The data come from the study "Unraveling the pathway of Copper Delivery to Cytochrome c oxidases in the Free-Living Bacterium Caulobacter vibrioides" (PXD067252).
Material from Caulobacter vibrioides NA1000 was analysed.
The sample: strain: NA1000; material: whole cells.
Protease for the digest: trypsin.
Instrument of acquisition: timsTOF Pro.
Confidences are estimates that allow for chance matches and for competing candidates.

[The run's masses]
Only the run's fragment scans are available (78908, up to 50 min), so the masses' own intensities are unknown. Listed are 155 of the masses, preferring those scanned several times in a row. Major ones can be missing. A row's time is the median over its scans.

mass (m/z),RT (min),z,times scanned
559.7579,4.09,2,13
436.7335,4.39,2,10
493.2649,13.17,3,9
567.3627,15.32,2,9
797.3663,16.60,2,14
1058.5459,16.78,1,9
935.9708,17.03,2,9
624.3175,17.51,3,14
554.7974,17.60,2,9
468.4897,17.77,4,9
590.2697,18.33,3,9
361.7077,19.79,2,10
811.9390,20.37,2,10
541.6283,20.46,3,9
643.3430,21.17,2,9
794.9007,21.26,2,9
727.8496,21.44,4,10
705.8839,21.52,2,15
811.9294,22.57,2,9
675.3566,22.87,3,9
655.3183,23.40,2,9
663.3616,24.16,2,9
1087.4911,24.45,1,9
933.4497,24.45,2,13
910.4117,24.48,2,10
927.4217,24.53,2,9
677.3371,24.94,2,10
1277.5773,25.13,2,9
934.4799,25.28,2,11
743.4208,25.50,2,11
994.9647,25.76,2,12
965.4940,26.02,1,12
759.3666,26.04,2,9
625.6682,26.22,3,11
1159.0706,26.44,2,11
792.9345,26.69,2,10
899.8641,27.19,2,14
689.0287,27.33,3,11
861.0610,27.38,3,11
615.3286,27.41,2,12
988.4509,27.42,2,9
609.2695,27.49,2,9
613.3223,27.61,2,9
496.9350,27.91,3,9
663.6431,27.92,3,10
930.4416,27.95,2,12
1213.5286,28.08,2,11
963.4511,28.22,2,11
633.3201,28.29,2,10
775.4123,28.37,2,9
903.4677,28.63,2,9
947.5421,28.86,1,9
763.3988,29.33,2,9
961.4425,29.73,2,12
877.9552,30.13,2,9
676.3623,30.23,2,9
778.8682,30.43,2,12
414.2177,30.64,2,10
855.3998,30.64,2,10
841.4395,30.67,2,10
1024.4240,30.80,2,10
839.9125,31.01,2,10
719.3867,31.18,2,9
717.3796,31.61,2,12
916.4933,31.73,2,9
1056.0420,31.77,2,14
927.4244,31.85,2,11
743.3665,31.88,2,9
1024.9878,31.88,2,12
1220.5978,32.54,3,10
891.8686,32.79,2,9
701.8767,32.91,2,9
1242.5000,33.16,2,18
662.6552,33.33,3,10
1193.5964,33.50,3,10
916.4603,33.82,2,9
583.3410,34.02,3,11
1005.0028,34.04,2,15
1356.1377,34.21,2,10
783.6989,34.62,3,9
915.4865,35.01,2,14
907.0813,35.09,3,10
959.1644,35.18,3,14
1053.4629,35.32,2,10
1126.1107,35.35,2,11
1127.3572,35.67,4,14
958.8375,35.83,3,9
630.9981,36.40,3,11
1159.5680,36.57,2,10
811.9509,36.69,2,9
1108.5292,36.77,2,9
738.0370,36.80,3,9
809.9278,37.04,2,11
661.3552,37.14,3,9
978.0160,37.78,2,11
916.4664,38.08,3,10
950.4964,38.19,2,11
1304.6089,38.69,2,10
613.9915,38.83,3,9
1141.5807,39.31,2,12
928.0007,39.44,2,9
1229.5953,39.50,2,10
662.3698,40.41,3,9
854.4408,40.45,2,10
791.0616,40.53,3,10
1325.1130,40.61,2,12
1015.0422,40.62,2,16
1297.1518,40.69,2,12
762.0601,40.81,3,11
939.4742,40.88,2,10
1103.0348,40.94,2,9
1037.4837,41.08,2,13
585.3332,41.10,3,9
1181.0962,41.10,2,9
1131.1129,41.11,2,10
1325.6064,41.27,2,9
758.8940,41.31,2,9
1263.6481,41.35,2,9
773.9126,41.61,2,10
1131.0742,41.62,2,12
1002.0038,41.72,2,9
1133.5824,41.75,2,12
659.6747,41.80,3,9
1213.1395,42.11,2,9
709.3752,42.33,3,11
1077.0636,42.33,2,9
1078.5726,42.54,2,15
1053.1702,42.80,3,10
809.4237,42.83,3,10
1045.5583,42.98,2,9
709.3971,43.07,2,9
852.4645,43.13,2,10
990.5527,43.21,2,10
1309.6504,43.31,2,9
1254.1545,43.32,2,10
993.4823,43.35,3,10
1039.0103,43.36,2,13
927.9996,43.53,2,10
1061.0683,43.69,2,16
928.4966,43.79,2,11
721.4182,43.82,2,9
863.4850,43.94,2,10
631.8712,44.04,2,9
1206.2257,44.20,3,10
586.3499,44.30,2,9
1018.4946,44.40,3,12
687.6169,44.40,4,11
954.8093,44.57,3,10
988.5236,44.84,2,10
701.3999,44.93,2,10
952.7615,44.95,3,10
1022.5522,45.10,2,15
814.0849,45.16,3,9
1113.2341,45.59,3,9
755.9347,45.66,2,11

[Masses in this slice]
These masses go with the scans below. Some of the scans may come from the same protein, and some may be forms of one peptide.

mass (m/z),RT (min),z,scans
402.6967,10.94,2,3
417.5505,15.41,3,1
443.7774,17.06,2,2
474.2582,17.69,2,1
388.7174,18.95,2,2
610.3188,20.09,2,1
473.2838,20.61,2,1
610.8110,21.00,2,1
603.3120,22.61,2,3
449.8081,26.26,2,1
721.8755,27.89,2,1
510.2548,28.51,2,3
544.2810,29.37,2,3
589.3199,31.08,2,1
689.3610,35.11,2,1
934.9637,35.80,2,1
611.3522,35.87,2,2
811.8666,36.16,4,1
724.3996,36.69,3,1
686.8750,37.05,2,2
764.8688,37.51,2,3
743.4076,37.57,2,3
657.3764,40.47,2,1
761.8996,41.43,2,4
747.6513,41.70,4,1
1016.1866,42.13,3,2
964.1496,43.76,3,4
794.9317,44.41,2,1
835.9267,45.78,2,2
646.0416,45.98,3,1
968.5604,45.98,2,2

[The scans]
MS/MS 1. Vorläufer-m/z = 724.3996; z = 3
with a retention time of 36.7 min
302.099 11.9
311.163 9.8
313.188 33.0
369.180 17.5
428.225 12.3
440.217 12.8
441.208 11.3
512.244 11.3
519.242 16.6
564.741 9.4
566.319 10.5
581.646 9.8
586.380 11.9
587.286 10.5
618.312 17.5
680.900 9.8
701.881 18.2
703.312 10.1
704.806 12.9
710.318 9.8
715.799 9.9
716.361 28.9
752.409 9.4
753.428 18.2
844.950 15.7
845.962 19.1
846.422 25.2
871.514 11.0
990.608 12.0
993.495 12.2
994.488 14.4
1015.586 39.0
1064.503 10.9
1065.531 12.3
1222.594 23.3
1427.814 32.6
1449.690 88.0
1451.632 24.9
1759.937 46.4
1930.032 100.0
Plausible peptides:
1. IQAVAWTDTAVGSASKPLTVR | 0.90
From: Alpha2 macroglobulin domain-containing extracellular protein (CCNA_03686, A0A0H3CDR9)
Assigned peaks:
ion	m/z
y19	1930.03
y17	1759.94
y10	1015.59
b3	313.19
y16^2	844.95
AVAW internal	428.23
b7-18	752.41

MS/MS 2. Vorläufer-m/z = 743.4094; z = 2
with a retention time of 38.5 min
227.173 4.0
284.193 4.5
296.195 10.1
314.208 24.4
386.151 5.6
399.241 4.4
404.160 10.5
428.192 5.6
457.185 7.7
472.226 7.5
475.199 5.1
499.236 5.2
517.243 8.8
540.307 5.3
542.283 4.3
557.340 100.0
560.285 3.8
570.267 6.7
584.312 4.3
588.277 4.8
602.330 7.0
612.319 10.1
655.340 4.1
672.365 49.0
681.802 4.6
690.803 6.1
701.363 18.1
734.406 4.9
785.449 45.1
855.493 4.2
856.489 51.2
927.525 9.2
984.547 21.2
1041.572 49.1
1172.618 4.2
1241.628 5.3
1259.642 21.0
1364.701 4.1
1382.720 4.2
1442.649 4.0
Plausible peptides:
1. LLSMGGAAIDPATIR | 0.99
From: Alpha2 macroglobulin domain-containing extracellular protein (CCNA_03686, A0A0H3CDR9)
Assigned peaks:
ion	m/z
y5	557.34
y8	856.49
y11	1041.57
y6	672.37
y7	785.45
b3	314.21
y10	984.55
y13	1259.64
b8	701.36
b3-18	296.20
b7-18	612.32
y9	927.53
y5-17	540.31
y13-18	1241.63
precursor-18^2	734.41
y12	1172.62
y6-17	655.34
b2	227.17

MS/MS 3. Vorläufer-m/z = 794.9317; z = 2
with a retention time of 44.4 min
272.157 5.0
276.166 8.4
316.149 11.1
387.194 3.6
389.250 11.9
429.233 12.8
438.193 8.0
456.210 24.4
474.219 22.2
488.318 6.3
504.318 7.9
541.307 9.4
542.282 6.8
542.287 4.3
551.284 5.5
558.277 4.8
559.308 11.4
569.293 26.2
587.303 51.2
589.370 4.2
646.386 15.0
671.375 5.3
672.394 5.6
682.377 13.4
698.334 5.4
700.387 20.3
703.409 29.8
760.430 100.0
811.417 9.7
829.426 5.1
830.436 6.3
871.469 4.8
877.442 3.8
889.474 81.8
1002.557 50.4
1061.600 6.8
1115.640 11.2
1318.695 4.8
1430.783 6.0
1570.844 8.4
Plausible peptides:
1. SALSDLLEGGGTVLTR | 0.99
From: ABC membrane transporter, periplasmic component (CCNA_02405, A0A0H3C9P7)
Assigned peaks:
ion	m/z
y8	760.43
y9	889.47
b6	587.30
y10	1002.56
y7	703.41
b6-18	569.29
b5-18	456.21
b5	474.22
b7	700.39
y6	646.39
b7-18	682.38
LSDL internal	429.23
y3	389.25
a6	559.31
y11	1115.64
LSD internal	316.15
b8-18	811.42
y2	276.17
y4	488.32
y14	1430.78
a7	672.39
b8	829.43
b3	272.16
y9-18	871.47
y5	589.37

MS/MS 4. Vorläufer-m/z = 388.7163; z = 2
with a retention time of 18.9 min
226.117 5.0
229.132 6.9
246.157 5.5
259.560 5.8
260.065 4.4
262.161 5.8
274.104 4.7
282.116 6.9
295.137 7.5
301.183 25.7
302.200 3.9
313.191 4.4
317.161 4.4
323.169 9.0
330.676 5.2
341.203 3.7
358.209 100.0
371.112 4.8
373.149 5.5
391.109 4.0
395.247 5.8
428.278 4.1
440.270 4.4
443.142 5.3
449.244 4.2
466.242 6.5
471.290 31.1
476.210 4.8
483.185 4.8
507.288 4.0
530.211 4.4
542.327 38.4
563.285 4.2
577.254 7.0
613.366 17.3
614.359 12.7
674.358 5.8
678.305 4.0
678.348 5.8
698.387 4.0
Plausible peptides:
1. YAALGPGK | 0.90
From: Dimethylallyltransferase/geranyltranstransferase (CCNA_02150, A0A0H3C9P5)
Assigned peaks:
ion	m/z
y4	358.21
y6	542.33
y5	471.29
y3	301.18
y7	613.37

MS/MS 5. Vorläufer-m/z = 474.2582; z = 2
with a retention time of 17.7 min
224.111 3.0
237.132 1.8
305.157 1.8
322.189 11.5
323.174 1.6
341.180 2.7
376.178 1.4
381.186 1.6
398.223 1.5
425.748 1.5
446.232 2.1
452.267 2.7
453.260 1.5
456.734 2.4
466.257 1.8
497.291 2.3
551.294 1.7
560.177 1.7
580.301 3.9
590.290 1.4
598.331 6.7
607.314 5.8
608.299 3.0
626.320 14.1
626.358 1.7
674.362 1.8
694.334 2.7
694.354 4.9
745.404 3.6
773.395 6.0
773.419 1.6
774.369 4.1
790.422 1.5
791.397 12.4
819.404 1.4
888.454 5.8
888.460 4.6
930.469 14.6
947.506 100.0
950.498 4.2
Plausible peptides:
1. RPSGVEFR | 0.99
From: Alpha2 macroglobulin domain-containing extracellular protein (CCNA_03686, A0A0H3CDR9)
Assigned peaks:
ion	m/z
precursor	947.51
b6	626.32
y7	791.40
y2	322.19
a6	598.33
b7	773.40
y5	607.31
y6	694.35
y7-17	774.37
a7	745.40
PSGV internal	341.18
b5	497.29
y2-17	305.16
b2-17	237.13
b4-17	381.19
y5-17	590.29

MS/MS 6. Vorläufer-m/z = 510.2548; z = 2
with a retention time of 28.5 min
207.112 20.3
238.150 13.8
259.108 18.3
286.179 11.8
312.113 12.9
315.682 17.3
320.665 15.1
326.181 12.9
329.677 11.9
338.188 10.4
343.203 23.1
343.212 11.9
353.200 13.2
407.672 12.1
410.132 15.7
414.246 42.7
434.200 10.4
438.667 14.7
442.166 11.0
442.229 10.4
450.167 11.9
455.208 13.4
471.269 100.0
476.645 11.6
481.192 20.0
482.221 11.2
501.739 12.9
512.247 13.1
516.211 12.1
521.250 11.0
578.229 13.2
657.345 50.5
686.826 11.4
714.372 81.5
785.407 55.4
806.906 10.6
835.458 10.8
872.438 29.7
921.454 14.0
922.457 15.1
Plausible peptides:
1. FSAGWGAPAR | 0.99
From: Alpha2 macroglobulin domain-containing extracellular protein (CCNA_03686, A0A0H3CDR9)
Assigned peaks:
ion	m/z
y5	471.27
y7	714.37
y8	785.41
y6	657.35
y4	414.25
y9	872.44
a2	207.11
y6-17^2	320.67
y3-17	326.18
precursor-17^2	501.74
y3	343.21

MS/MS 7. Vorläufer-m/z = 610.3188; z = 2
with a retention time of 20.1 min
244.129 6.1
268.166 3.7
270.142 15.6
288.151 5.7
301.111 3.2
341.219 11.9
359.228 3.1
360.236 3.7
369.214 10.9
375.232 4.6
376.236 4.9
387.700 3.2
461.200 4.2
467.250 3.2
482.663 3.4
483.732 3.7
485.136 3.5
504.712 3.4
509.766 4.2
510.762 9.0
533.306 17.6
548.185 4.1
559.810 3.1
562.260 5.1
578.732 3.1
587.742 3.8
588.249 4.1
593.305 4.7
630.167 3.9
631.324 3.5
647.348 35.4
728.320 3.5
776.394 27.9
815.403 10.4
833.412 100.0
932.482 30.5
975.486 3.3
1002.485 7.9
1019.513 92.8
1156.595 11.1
Plausible peptides:
1. TVSVGENGTTVR | 0.99
From: Alpha2 macroglobulin domain-containing extracellular protein (CCNA_03686, A0A0H3CDR9)
Assigned peaks:
ion	m/z
y8	833.41
y10	1019.51
y6	647.35
y9	932.48
y7	776.39
y5	533.31
b3-18	270.14
b4-18	369.21
y8-18	815.40
y10-17	1002.49
SVG internal	244.13
b3	288.15
y3	375.23

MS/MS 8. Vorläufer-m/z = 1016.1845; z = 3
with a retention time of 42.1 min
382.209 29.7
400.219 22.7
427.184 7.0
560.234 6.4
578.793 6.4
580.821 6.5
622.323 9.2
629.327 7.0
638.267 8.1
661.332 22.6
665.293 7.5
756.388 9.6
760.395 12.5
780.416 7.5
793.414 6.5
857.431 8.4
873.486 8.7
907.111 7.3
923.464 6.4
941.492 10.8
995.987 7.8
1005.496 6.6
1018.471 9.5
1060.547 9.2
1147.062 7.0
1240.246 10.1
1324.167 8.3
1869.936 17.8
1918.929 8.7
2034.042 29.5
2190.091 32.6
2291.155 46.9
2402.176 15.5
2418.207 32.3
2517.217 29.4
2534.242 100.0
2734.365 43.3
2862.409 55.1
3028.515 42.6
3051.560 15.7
Plausible peptides:
1. ALQSIDQTAQSITELSNSANTLVDGDAKR | 0.90
From: ABC membrane transporter, periplasmic component (CCNA_02405, A0A0H3C9P7)
Assigned peaks:
ion	m/z
y24	2534.24
y27	2862.41
y22	2291.16
y26	2734.37
y21	2190.09
b4-18	382.21
y24-17	2517.22
b4	400.22
y6	661.33
b18-18	1869.94
y23-17	2402.18
y7	760.40
b7	756.39
y8	873.49
b8	857.43
y25^2	1324.17
y19^2	995.99

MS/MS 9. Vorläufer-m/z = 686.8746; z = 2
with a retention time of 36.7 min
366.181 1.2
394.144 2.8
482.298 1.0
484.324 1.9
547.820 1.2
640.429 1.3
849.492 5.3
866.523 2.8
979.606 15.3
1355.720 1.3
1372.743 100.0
Plausible peptides:
1. MFDLPERPVLR | 0.99
From: Dimethylallyltransferase/geranyltranstransferase (CCNA_02150, A0A0H3C9P5)
Assigned peaks:
ion	m/z
precursor	1372.74
y8	979.61
y7-17	849.49
b3	394.14
y7	866.52
y4	484.32
y5	640.43
y9^2	547.82

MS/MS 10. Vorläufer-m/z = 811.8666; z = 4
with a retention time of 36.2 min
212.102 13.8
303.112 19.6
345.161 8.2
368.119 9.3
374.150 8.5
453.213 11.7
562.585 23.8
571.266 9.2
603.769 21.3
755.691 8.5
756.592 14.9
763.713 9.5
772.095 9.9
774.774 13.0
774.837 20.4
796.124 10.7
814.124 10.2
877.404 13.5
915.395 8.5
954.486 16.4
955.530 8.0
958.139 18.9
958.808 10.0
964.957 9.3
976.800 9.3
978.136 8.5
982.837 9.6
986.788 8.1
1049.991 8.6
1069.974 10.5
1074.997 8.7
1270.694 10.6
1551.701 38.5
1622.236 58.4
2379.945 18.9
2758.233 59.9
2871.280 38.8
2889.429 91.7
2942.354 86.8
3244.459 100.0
Plausible peptides:
1. AAC[Carbamidomethyl]ALEC[Carbamidomethyl]IHAYSLVHDDLPAM[Oxidation]DDDDVRR | 0.60
2. another sequence or form | 0.40
From: Dimethylallyltransferase/geranyltranstransferase (CCNA_02150, A0A0H3C9P5), if the peptide is right
Assigned peaks:
ion	m/z
precursor	3244.46
y25	2942.35
y23	2758.23
y24	2871.28
y26^2	1551.70
y14^3	562.59
y13^2	774.84
b3	303.11
HDD internal	368.12
b4	374.15
C[Carbamidomethyl]AL internal	345.16

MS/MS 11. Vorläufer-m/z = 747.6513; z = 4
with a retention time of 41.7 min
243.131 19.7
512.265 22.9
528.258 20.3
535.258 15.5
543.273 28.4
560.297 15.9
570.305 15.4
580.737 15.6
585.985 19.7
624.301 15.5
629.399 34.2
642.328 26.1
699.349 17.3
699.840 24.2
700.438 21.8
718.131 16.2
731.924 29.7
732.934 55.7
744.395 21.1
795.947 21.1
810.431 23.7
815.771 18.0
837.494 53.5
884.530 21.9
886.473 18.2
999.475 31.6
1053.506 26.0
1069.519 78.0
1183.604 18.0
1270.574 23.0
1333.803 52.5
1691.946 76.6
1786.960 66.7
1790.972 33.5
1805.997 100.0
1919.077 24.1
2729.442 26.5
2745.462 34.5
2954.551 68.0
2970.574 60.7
Plausible peptides:
1. LENSVKDPDALNTQEQAALLHAANALIK | 0.90
From: Alpha2 macroglobulin domain-containing extracellular protein (CCNA_03686, A0A0H3CDR9)
Assigned peaks:
ion	m/z
y17	1806.00
b10	1069.52
y16	1691.95
y8	837.49
y13	1333.80
y26	2745.46
y6	629.40
y14^2	731.92
b5	543.27
y18	1919.08
y7	700.44
y15^2	795.95
b2	243.13
y23^3	815.77
b13^2	699.35
b10^2	535.26

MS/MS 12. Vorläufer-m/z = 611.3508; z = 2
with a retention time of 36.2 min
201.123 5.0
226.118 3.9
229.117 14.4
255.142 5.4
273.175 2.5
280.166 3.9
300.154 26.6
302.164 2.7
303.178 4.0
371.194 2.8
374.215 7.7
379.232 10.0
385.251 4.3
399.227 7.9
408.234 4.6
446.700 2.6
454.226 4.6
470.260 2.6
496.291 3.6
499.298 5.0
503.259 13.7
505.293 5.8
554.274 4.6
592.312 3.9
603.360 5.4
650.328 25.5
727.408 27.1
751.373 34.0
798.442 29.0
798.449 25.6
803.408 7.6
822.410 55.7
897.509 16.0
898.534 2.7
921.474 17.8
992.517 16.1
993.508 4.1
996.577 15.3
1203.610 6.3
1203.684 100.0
Plausible peptides:
1. QPVVADLNLPR | 0.99
From: Alpha2 macroglobulin domain-containing extracellular protein (CCNA_03686, A0A0H3CDR9)
Assigned peaks:
ion	m/z
y6	727.41
y7	798.45
y8	897.51
y9	996.58
y2-17	255.14
y4	499.30
y3	385.25
b6-18	592.31
b2	226.12
Likely co-fragmented peptide: DLAVATFEAAGR, 2+, precursor 610.81. Ions: b2 229.12, b3 300.15, y3 303.18, y4 374.22, b5 470.26, y5 503.26, y7 751.37, y8 822.41, y9 921.47, y10 992.52

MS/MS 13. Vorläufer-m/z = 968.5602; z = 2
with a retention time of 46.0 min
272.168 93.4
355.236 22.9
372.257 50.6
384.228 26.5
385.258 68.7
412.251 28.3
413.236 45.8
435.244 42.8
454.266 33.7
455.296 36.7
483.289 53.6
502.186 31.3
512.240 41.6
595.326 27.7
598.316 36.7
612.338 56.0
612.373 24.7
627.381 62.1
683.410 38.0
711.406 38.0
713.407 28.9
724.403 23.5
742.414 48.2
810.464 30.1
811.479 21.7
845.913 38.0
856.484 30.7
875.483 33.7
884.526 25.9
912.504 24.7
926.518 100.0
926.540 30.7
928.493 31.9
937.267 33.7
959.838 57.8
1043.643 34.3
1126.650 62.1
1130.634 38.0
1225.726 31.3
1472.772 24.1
Plausible peptides:
1. IVQAADIVTVALDELLPR | 0.99
From: Dimethylallyltransferase/geranyltranstransferase (CCNA_02150, A0A0H3C9P5)
Assigned peaks:
ion	m/z
y2	272.17
y3	385.26
y5	627.38
y10	1126.65
b5	483.29
y6	742.41
a7	683.41
b7	711.41
a5	455.30
b6	598.32
y11	1225.73
y8	926.54
b8	810.46
b4	412.25
y6-18	724.40

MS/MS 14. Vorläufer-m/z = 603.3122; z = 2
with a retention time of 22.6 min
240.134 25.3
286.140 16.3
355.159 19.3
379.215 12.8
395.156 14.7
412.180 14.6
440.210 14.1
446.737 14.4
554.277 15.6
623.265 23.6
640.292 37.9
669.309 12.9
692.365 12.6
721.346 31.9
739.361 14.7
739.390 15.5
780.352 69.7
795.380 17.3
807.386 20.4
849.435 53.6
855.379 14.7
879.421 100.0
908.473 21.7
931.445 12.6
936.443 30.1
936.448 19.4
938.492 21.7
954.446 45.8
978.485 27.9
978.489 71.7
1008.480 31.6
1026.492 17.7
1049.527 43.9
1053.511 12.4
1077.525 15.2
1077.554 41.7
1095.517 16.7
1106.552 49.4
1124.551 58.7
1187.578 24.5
Plausible peptides: unidentified

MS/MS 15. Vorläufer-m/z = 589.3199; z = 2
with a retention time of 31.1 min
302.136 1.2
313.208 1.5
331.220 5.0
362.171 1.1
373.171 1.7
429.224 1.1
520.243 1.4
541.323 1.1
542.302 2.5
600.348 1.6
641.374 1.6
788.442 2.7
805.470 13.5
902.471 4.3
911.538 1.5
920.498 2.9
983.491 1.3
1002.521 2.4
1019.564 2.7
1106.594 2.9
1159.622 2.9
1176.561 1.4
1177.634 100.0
Plausible peptides:
1. ASVDFVLDRR | 0.99
From: Dimethylallyltransferase/geranyltranstransferase (CCNA_02150, A0A0H3C9P5)
Assigned peaks:
ion	m/z
precursor	1177.63
y6	805.47
y2	331.22
y9	1106.59
y7	920.50
y6-17	788.44
y8	1019.56
y4-17	542.30
b4	373.17
y5-17	641.37
y2-18	313.21
b5	520.24
SVD internal	302.14
VDF internal	362.17
y3-17	429.22
y4-18	541.32

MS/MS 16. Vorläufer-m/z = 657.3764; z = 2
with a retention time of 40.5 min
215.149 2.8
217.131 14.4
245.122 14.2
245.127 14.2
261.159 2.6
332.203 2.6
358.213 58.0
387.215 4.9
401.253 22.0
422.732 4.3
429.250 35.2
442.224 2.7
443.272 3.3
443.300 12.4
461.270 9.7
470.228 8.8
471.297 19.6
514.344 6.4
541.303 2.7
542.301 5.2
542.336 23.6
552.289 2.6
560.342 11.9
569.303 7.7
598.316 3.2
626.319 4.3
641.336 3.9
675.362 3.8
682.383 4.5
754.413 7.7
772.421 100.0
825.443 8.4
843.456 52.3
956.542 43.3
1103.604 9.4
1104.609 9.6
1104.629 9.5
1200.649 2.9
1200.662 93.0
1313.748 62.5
Plausible peptides:
1. IPFLAPDVTGVGK | 0.99
From: Alpha2 macroglobulin domain-containing extracellular protein (CCNA_03686, A0A0H3CDR9)
Assigned peaks:
ion	m/z
y8	772.42
y12	1200.66
precursor	1313.75
b3	358.21
y9	843.46
y10	956.54
PFLA internal	429.25
b5	542.34
b4	471.30
PF internal	245.13
a4	443.30
y6	560.34
y5	461.27
y11 13C	1104.61
y11	1103.60
PDVTG internal	470.23
y9-18	825.44
b7	754.41
y7	675.36
FL internal	261.16

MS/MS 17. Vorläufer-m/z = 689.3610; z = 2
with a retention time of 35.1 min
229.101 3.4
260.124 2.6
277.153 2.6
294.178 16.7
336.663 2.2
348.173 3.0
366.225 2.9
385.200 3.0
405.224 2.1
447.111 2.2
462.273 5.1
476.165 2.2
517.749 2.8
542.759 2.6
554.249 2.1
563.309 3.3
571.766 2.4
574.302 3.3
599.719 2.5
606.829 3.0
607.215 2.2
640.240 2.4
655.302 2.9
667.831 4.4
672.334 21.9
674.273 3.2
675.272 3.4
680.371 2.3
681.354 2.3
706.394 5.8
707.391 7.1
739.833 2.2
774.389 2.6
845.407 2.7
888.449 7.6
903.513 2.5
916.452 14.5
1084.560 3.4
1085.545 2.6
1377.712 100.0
Plausible peptides:
1. LRADTDPFPAFK | 0.90
From: Alpha2 macroglobulin domain-containing extracellular protein (CCNA_03686, A0A0H3CDR9)
Assigned peaks:
ion	m/z
precursor	1377.71
b6	672.33
y2	294.18
b8	916.45
y6	706.39
y4	462.27
b10	1084.56
b7^2	385.20
b6-17	655.30
y2-17	277.15
b6^2	336.66

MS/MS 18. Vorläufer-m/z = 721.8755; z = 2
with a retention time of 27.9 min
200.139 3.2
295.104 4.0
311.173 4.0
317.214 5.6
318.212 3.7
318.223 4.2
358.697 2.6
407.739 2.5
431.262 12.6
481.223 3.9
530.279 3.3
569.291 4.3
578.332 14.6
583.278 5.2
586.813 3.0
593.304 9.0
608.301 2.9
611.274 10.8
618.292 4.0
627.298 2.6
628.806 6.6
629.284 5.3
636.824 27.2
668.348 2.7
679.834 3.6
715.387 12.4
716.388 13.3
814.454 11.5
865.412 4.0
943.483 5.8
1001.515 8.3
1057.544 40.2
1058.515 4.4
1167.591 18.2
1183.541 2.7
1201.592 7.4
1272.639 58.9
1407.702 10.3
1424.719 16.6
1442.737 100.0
Plausible peptides:
1. GLSQGGEVHFNGIK | 0.99
From: ABC membrane transporter, periplasmic component (CCNA_02405, A0A0H3C9P7)
Assigned peaks:
ion	m/z
precursor	1442.74
y12	1272.64
y10	1057.54
y12^2	636.82
y11-18	1167.59
y5	578.33
y4	431.26
y6	715.39
y7	814.45
b7-18	611.27
y11^2	593.30
y8	943.48
y3	317.21
b7	629.28
b12-18^2	583.28
b9	865.41
b12	1183.54
y7^2	407.74

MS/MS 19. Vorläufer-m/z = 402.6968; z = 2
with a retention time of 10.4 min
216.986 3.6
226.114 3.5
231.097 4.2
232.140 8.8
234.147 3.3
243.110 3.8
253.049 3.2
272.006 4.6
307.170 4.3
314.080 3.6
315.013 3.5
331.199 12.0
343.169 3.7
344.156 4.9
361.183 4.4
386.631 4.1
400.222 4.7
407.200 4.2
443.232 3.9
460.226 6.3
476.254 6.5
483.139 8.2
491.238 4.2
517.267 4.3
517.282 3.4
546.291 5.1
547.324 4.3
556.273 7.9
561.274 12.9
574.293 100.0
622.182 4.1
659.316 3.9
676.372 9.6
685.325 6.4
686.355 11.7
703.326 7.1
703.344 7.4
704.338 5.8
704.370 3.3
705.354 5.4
Plausible peptides:
1. TEGGVEGR | 0.99
From: Alpha2 macroglobulin domain-containing extracellular protein (CCNA_03686, A0A0H3CDR9)
Assigned peaks:
ion	m/z
y6	574.29
y2	232.14
y7	703.34
y7-18	685.33
y3-17	344.16
y3	361.18
y5	517.27
b2	231.10
y3-18	343.17

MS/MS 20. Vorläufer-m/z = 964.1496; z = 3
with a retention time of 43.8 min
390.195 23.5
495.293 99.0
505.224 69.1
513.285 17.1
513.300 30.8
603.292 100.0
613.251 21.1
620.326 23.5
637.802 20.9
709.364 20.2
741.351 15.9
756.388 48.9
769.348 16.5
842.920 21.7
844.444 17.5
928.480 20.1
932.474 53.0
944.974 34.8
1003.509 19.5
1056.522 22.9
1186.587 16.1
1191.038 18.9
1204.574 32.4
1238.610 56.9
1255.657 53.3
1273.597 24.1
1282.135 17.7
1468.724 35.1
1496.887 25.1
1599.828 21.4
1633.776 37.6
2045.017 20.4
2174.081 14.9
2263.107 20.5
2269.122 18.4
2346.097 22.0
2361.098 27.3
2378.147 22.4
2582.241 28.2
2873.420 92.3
Compared with scan 8, the neutral mass is about 156.10 Da lighter. Recurring here: scan 8's b7. Shifted by that mass: that scan's y6 to 505.22 (y5 here), y24 to 2378.15 (y23 here).
Plausible peptides:
1. ALQSIDQTAQSITELSNSANTLVDGDAK | 0.90
From: ABC membrane transporter, periplasmic component (CCNA_02405, A0A0H3C9P7)
Assigned peaks:
ion	m/z
b5-18	495.29
y5	505.22
y9	932.47
b7	756.39
b14-18	1468.72
y12	1204.57
b5	513.30
y23-17	2361.10
y13-18	1273.60
y4	390.20
b10	1056.52
y23	2378.15
b15	1599.83
y13-17^2	637.80
y22	2263.11
b9	928.48
y10	1003.51
b22-18	2269.12
y12-18	1186.59
b21	2174.08

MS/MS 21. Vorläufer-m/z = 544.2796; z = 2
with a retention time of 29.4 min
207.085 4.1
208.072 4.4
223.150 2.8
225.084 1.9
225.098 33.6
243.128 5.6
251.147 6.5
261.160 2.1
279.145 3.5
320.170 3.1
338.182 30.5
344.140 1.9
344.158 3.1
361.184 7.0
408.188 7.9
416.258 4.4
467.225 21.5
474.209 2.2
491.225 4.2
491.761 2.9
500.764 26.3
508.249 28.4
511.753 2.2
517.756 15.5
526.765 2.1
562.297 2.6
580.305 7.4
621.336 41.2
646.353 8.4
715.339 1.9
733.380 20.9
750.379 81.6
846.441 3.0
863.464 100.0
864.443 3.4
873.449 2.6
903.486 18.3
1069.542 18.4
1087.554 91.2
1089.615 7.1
Plausible peptides:
1. SHLEIFGER | 0.99
From: Dimethylallyltransferase/geranyltranstransferase (CCNA_02150, A0A0H3C9P5)
Assigned peaks:
ion	m/z
y7	863.46
precursor	1087.55
y6	750.38
y5	621.34
b2	225.10
b3	338.18
y4	508.25
y8^2	500.76
b4	467.23
b5	580.31
y3	361.18
y4-17	491.23
b2-18	207.09
y3-17	344.16
b3-18	320.17
y7-17	846.44
y8-18^2	491.76
b5-18	562.30
IF internal	261.16

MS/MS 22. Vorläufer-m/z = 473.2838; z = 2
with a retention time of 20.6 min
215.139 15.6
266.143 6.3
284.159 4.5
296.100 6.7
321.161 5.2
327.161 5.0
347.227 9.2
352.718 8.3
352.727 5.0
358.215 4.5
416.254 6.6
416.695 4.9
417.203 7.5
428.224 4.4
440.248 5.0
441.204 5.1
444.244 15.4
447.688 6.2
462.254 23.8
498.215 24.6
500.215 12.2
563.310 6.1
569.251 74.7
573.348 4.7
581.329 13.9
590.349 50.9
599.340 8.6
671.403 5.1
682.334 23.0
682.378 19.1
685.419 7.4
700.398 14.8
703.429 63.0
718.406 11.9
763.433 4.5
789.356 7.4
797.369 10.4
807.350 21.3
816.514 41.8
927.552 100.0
Plausible peptides:
1. ELLKDTVK | 0.99
From: ABC membrane transporter, periplasmic component (CCNA_02405, A0A0H3C9P7)
Assigned peaks:
ion	m/z
y6	703.43
y5	590.35
y7	816.51
y4	462.25
b6-18	682.38
a2	215.14
y4-18	444.24
b6	700.40
b5-18	581.33
y3	347.23
b5	599.34
y6-18	685.42

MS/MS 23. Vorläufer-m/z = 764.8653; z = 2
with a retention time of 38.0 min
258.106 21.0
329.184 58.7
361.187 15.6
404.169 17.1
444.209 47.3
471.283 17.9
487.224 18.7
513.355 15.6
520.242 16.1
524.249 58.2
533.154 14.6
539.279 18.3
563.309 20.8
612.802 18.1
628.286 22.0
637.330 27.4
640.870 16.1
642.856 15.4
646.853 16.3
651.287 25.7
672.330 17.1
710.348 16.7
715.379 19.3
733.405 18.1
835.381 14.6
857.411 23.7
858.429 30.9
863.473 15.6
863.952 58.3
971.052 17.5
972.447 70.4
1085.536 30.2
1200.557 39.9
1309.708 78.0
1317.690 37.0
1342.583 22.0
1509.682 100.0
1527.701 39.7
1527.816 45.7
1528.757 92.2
Plausible peptides:
1. SVAADIDGYLYADR | 0.99
From: Alpha2 macroglobulin domain-containing extracellular protein (CCNA_03686, A0A0H3CDR9)
Assigned peaks:
ion	m/z
y8	972.45
b4	329.18
y4	524.25
b5	444.21
y10	1200.56
y9	1085.54
y5	637.33
y7	857.41
b6-18	539.28
b7	672.33
y3	361.19

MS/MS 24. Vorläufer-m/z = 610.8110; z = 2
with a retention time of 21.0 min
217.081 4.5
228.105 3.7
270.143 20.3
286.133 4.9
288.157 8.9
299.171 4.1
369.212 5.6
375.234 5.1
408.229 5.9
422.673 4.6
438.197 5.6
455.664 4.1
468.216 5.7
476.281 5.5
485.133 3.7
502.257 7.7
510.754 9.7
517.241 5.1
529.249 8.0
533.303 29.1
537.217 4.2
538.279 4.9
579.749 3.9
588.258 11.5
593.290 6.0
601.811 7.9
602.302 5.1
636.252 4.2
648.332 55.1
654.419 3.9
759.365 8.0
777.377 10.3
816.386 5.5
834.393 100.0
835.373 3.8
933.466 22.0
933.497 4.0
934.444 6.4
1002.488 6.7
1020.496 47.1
Compared with scan 7, this peptide measures about 0.98 Da heavier. Recurring here: that scan's b3, y3 and y5. Shifted by that mass: scan 7's y6 to 648.33, y7 to 777.38, y8 to 834.39, y9 to 933.47, y10 to 1020.50.
Plausible peptides:
1. TVSVGEN[Deamidated]GTTVR | 0.99
From: Alpha2 macroglobulin domain-containing extracellular protein (CCNA_03686, A0A0H3CDR9)
Assigned peaks:
ion	m/z
y8	834.39
y6	648.33
y10	1020.50
y5	533.30
y9	933.47
b3-18	270.14
y7	777.38
y10^2	510.75
b3	288.16
y7-18	759.37
precursor-18^2	601.81
y10-18	1002.49
b4-18	369.21
y8-18	816.39
y4	476.28
precursor-17^2	602.30
y3	375.23

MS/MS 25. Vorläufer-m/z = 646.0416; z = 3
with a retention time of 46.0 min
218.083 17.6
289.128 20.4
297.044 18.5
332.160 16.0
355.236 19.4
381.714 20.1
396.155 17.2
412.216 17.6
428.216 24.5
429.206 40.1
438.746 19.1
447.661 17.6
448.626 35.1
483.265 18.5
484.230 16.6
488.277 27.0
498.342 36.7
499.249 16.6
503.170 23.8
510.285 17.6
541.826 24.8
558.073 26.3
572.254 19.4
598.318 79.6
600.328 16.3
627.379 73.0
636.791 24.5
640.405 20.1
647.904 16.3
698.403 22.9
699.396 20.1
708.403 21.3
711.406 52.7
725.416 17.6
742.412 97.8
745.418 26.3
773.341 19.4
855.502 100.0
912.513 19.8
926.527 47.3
Same neutral mass as scan 13, in a different charge state and at about the same time. Shared peaks include scan 13's b6, b7, y5, y6 and y8.
Plausible peptides:
1. IVQAADIVTVALDELLPR | 0.90
From: Dimethylallyltransferase/geranyltranstransferase (CCNA_02150, A0A0H3C9P5)
Assigned peaks:
ion	m/z
y7	855.50
y6	742.41
b6	598.32
y5	627.38
b7	711.41
y8	926.53
y4	498.34

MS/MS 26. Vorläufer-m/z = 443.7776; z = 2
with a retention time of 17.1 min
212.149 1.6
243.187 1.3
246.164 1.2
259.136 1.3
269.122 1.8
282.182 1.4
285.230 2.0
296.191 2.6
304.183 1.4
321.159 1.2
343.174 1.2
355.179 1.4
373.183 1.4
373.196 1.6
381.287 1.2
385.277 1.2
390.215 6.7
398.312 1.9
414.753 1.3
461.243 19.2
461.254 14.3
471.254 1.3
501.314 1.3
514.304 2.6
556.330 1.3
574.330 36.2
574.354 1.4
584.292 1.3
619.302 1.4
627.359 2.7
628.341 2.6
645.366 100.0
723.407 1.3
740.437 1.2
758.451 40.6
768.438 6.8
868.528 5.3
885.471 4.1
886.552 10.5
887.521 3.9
Plausible peptides:
1. KLAIASGAR | 0.99
From: Dimethylallyltransferase/geranyltranstransferase (CCNA_02150, A0A0H3C9P5)
Assigned peaks:
ion	m/z
y7	645.37
y8	758.45
y6	574.33
y5	461.24
precursor	886.55
y7-18	627.36
y7-17	628.34
a3	285.23
y4-17	373.18
y8-18	740.44

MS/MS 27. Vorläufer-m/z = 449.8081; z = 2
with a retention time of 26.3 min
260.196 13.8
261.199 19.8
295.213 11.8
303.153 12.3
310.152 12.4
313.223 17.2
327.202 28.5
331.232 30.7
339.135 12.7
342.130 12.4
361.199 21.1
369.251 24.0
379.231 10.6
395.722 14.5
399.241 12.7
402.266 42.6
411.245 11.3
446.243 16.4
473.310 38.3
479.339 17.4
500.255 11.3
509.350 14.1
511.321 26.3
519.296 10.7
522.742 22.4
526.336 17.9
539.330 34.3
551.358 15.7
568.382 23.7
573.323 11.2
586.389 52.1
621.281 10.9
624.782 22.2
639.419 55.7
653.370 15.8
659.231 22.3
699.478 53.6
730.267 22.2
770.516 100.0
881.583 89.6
Plausible peptides:
1. KAILAAALK | 0.99
From: TetR-family transcriptional regulator (CCNA_02691, A0A0H3CAH4)
Assigned peaks:
ion	m/z
y8	770.52
b7	639.42
y7	699.48
y6	586.39
y4	402.27
y5	473.31
y3	331.23
LAAA internal	327.20
AILA internal	369.25
b6	568.38
b5-18	479.34
b3	313.22
b6-17	551.36
y2	260.20
b3-18	295.21

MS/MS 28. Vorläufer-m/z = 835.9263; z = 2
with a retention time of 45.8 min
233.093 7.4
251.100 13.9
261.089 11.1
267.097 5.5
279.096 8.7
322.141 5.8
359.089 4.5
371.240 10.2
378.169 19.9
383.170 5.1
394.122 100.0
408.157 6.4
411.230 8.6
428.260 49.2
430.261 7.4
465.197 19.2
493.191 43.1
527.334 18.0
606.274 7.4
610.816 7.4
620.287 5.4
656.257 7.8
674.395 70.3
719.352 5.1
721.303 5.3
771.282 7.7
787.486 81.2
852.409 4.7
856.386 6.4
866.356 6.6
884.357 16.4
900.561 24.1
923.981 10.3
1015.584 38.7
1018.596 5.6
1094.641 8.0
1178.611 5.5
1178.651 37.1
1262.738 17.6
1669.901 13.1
Plausible peptides:
1. DYDVYDILFVGPVR | 0.99
From: ABC membrane transporter, periplasmic component (CCNA_02405, A0A0H3C9P7)
Assigned peaks:
ion	m/z
b3	394.12
y7	787.49
y6	674.40
y4	428.26
b4	493.19
y9	1015.58
y10	1178.65
y8	900.56
a4	465.20
y5	527.33
b7	884.36
a2	251.10
b2-18	261.09
y3	371.24
b2	279.10
y4-17	411.23
b5	656.26
b6	771.28
b7-18	866.36

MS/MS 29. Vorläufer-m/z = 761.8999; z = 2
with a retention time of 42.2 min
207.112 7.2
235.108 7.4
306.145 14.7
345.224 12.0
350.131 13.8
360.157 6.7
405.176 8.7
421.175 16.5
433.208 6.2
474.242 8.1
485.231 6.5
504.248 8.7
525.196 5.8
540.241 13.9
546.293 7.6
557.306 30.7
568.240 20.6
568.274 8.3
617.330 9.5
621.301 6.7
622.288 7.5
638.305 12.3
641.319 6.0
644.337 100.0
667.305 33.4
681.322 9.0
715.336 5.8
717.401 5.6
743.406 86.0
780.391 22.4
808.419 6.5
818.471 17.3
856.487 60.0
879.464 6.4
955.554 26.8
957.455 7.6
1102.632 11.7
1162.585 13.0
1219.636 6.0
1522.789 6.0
Plausible peptides:
1. AYADFVLVSPDLGR | 0.50
2. AYADFVLVSPDIGR | 0.50
Leucine and isoleucine cannot be told apart here.
From: Alpha2 macroglobulin domain-containing extracellular protein (CCNA_03686, A0A0H3CDR9)
Assigned peaks, assuming the first:
ion	m/z
y6	644.34
y7	743.41
y8	856.49
b6	667.31
y5	557.31
y9	955.55
b7	780.39
b5	568.24
b4	421.18
b3	306.15
y3	345.22
y10	1102.63
b2	235.11
a2	207.11
b8	879.46
ADFV internal	433.21
precursor	1522.79

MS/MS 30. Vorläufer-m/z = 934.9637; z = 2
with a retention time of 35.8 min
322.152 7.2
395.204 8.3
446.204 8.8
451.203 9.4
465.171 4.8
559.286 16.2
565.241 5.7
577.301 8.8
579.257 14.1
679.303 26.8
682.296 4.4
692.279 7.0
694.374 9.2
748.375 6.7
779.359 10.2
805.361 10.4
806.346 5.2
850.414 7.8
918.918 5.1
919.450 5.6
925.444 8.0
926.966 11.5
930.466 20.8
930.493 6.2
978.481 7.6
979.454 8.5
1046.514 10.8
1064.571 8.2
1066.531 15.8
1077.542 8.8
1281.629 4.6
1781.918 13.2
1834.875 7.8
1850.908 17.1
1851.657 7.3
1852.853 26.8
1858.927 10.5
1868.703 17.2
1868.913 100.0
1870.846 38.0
Plausible peptides:
1. SFGATLTNVQAVTQEM[Oxidation]R | 0.99
From: ABC membrane transporter, periplasmic component (CCNA_02405, A0A0H3C9P7)
Assigned peaks:
ion	m/z
b6-18	559.29
y4	579.26
y16	1781.92
y6	779.36
y3	451.20
b6	577.30
y9	1077.54
b5-18	446.20
y7	850.41
y8	978.48
y2	322.15

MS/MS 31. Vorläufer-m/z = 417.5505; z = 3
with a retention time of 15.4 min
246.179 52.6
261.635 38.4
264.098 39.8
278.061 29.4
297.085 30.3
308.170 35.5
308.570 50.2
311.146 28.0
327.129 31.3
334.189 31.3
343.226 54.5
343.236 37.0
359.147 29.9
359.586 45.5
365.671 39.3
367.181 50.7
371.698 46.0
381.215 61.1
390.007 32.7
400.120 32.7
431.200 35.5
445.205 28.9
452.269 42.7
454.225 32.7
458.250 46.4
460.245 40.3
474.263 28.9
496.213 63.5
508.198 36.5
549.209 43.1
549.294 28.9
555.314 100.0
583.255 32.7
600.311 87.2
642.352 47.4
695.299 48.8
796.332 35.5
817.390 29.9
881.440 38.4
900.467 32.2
Plausible peptides:
1. LTHQESPDPVK | 0.90
From: Alpha2 macroglobulin domain-containing extracellular protein (CCNA_03686, A0A0H3CDR9)
Assigned peaks:
ion	m/z
y5	555.31
y2	246.18
y6	642.35
y8-18	881.44
y3	343.24
b3-18	334.19

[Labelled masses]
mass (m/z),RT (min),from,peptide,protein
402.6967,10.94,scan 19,TEGGVEGR,Alpha2 macroglobulin domain-containing extracellular protein (A0A0H3CDR9)
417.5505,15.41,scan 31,LTHQESPDPVK,Alpha2 macroglobulin domain-containing extracellular protein (A0A0H3CDR9)
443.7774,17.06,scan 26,KLAIASGAR,Dimethylallyltransferase/geranyltranstransferase (A0A0H3C9P5)
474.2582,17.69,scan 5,RPSGVEFR,Alpha2 macroglobulin domain-containing extracellular protein (A0A0H3CDR9)
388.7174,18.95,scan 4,YAALGPGK,Dimethylallyltransferase/geranyltranstransferase (A0A0H3C9P5)
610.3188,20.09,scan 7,TVSVGENGTTVR,Alpha2 macroglobulin domain-containing extracellular protein (A0A0H3CDR9)
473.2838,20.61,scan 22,ELLKDTVK,"ABC membrane transporter, periplasmic component (A0A0H3C9P7)"
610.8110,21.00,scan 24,TVSVGEN[Deamidated]GTTVR,Alpha2 macroglobulin domain-containing extracellular protein (A0A0H3CDR9)
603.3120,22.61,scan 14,unassigned,-
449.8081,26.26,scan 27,KAILAAALK,TetR-family transcriptional regulator (A0A0H3CAH4)
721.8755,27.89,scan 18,GLSQGGEVHFNGIK,"ABC membrane transporter, periplasmic component (A0A0H3C9P7)"
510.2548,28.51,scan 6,FSAGWGAPAR,Alpha2 macroglobulin domain-containing extracellular protein (A0A0H3CDR9)
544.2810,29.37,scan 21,SHLEIFGER,Dimethylallyltransferase/geranyltranstransferase (A0A0H3C9P5)
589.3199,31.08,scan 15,ASVDFVLDRR,Dimethylallyltransferase/geranyltranstransferase (A0A0H3C9P5)
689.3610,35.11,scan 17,LRADTDPFPAFK,Alpha2 macroglobulin domain-containing extracellular protein (A0A0H3CDR9)
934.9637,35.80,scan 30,SFGATLTNVQAVTQEM[Oxidation]R,"ABC membrane transporter, periplasmic component (A0A0H3C9P7)"
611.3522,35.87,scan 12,QPVVADLNLPR,Alpha2 macroglobulin domain-containing extracellular protein (A0A0H3CDR9)
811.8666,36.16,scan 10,AAC[Carbamidomethyl]ALEC[Carbamidomethyl]IHAYSLVHDDLPAM[Oxidation]DDDDVRR (uncertain),"Dimethylallyltransferase/geranyltranstransferase (A0A0H3C9P5), if the peptide is right"
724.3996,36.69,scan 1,IQAVAWTDTAVGSASKPLTVR,Alpha2 macroglobulin domain-containing extracellular protein (A0A0H3CDR9)
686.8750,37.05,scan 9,MFDLPERPVLR,Dimethylallyltransferase/geranyltranstransferase (A0A0H3C9P5)
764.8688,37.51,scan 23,SVAADIDGYLYADR,Alpha2 macroglobulin domain-containing extracellular protein (A0A0H3CDR9)
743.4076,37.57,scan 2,LLSMGGAAIDPATIR,Alpha2 macroglobulin domain-containing extracellular protein (A0A0H3CDR9)
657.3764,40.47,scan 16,IPFLAPDVTGVGK,Alpha2 macroglobulin domain-containing extracellular protein (A0A0H3CDR9)
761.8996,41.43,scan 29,AYADFVLVSPDLGR (I or L uncertain),Alpha2 macroglobulin domain-containing extracellular protein (A0A0H3CDR9)
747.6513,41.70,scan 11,LENSVKDPDALNTQEQAALLHAANALIK,Alpha2 macroglobulin domain-containing extracellular protein (A0A0H3CDR9)
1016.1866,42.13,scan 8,ALQSIDQTAQSITELSNSANTLVDGDAKR,"ABC membrane transporter, periplasmic component (A0A0H3C9P7)"
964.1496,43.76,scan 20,ALQSIDQTAQSITELSNSANTLVDGDAK,"ABC membrane transporter, periplasmic component (A0A0H3C9P7)"
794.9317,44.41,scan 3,SALSDLLEGGGTVLTR,"ABC membrane transporter, periplasmic component (A0A0H3C9P7)"
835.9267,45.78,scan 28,DYDVYDILFVGPVR,"ABC membrane transporter, periplasmic component (A0A0H3C9P7)"
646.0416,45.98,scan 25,IVQAADIVTVALDELLPR,Dimethylallyltransferase/geranyltranstransferase (A0A0H3C9P5)
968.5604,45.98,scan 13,IVQAADIVTVALDELLPR,Dimethylallyltransferase/geranyltranstransferase (A0A0H3C9P5)

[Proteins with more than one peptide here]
- Scans 1, 2, 5, 6, 7, 11, 12, 16, 17, 19, 23, 24, 29 and 31: 13 peptides of Alpha2 macroglobulin domain-containing extracellular protein (CCNA_03686, A0A0H3CDR9). These scans cover residues 135-148, 437-458, 492-499, 597-608, 789-798, 847-858, 950-960, 1040-1071, 1125-1137, 1454-1481 and 1550-1564 of its 1686 residues.
- Scans 3, 8, 18, 20, 22, 28 and 30: 7 peptides of ABC membrane transporter, periplasmic component (CCNA_02405, A0A0H3C9P7). These scans cover residues 36-63, 121-128, 140-155, 174-190 and 202-230 of its 312 residues.
- Scans 4, 9, 13, 15, 21, 25 and 26: 6 peptides of Dimethylallyltransferase/geranyltranstransferase (CCNA_02150, A0A0H3C9P5). These scans cover residues 8-25, 39-46, 59-69, 144-152, 270-278 and 284-293 of its 294 residues. Scan 10 may belong here too.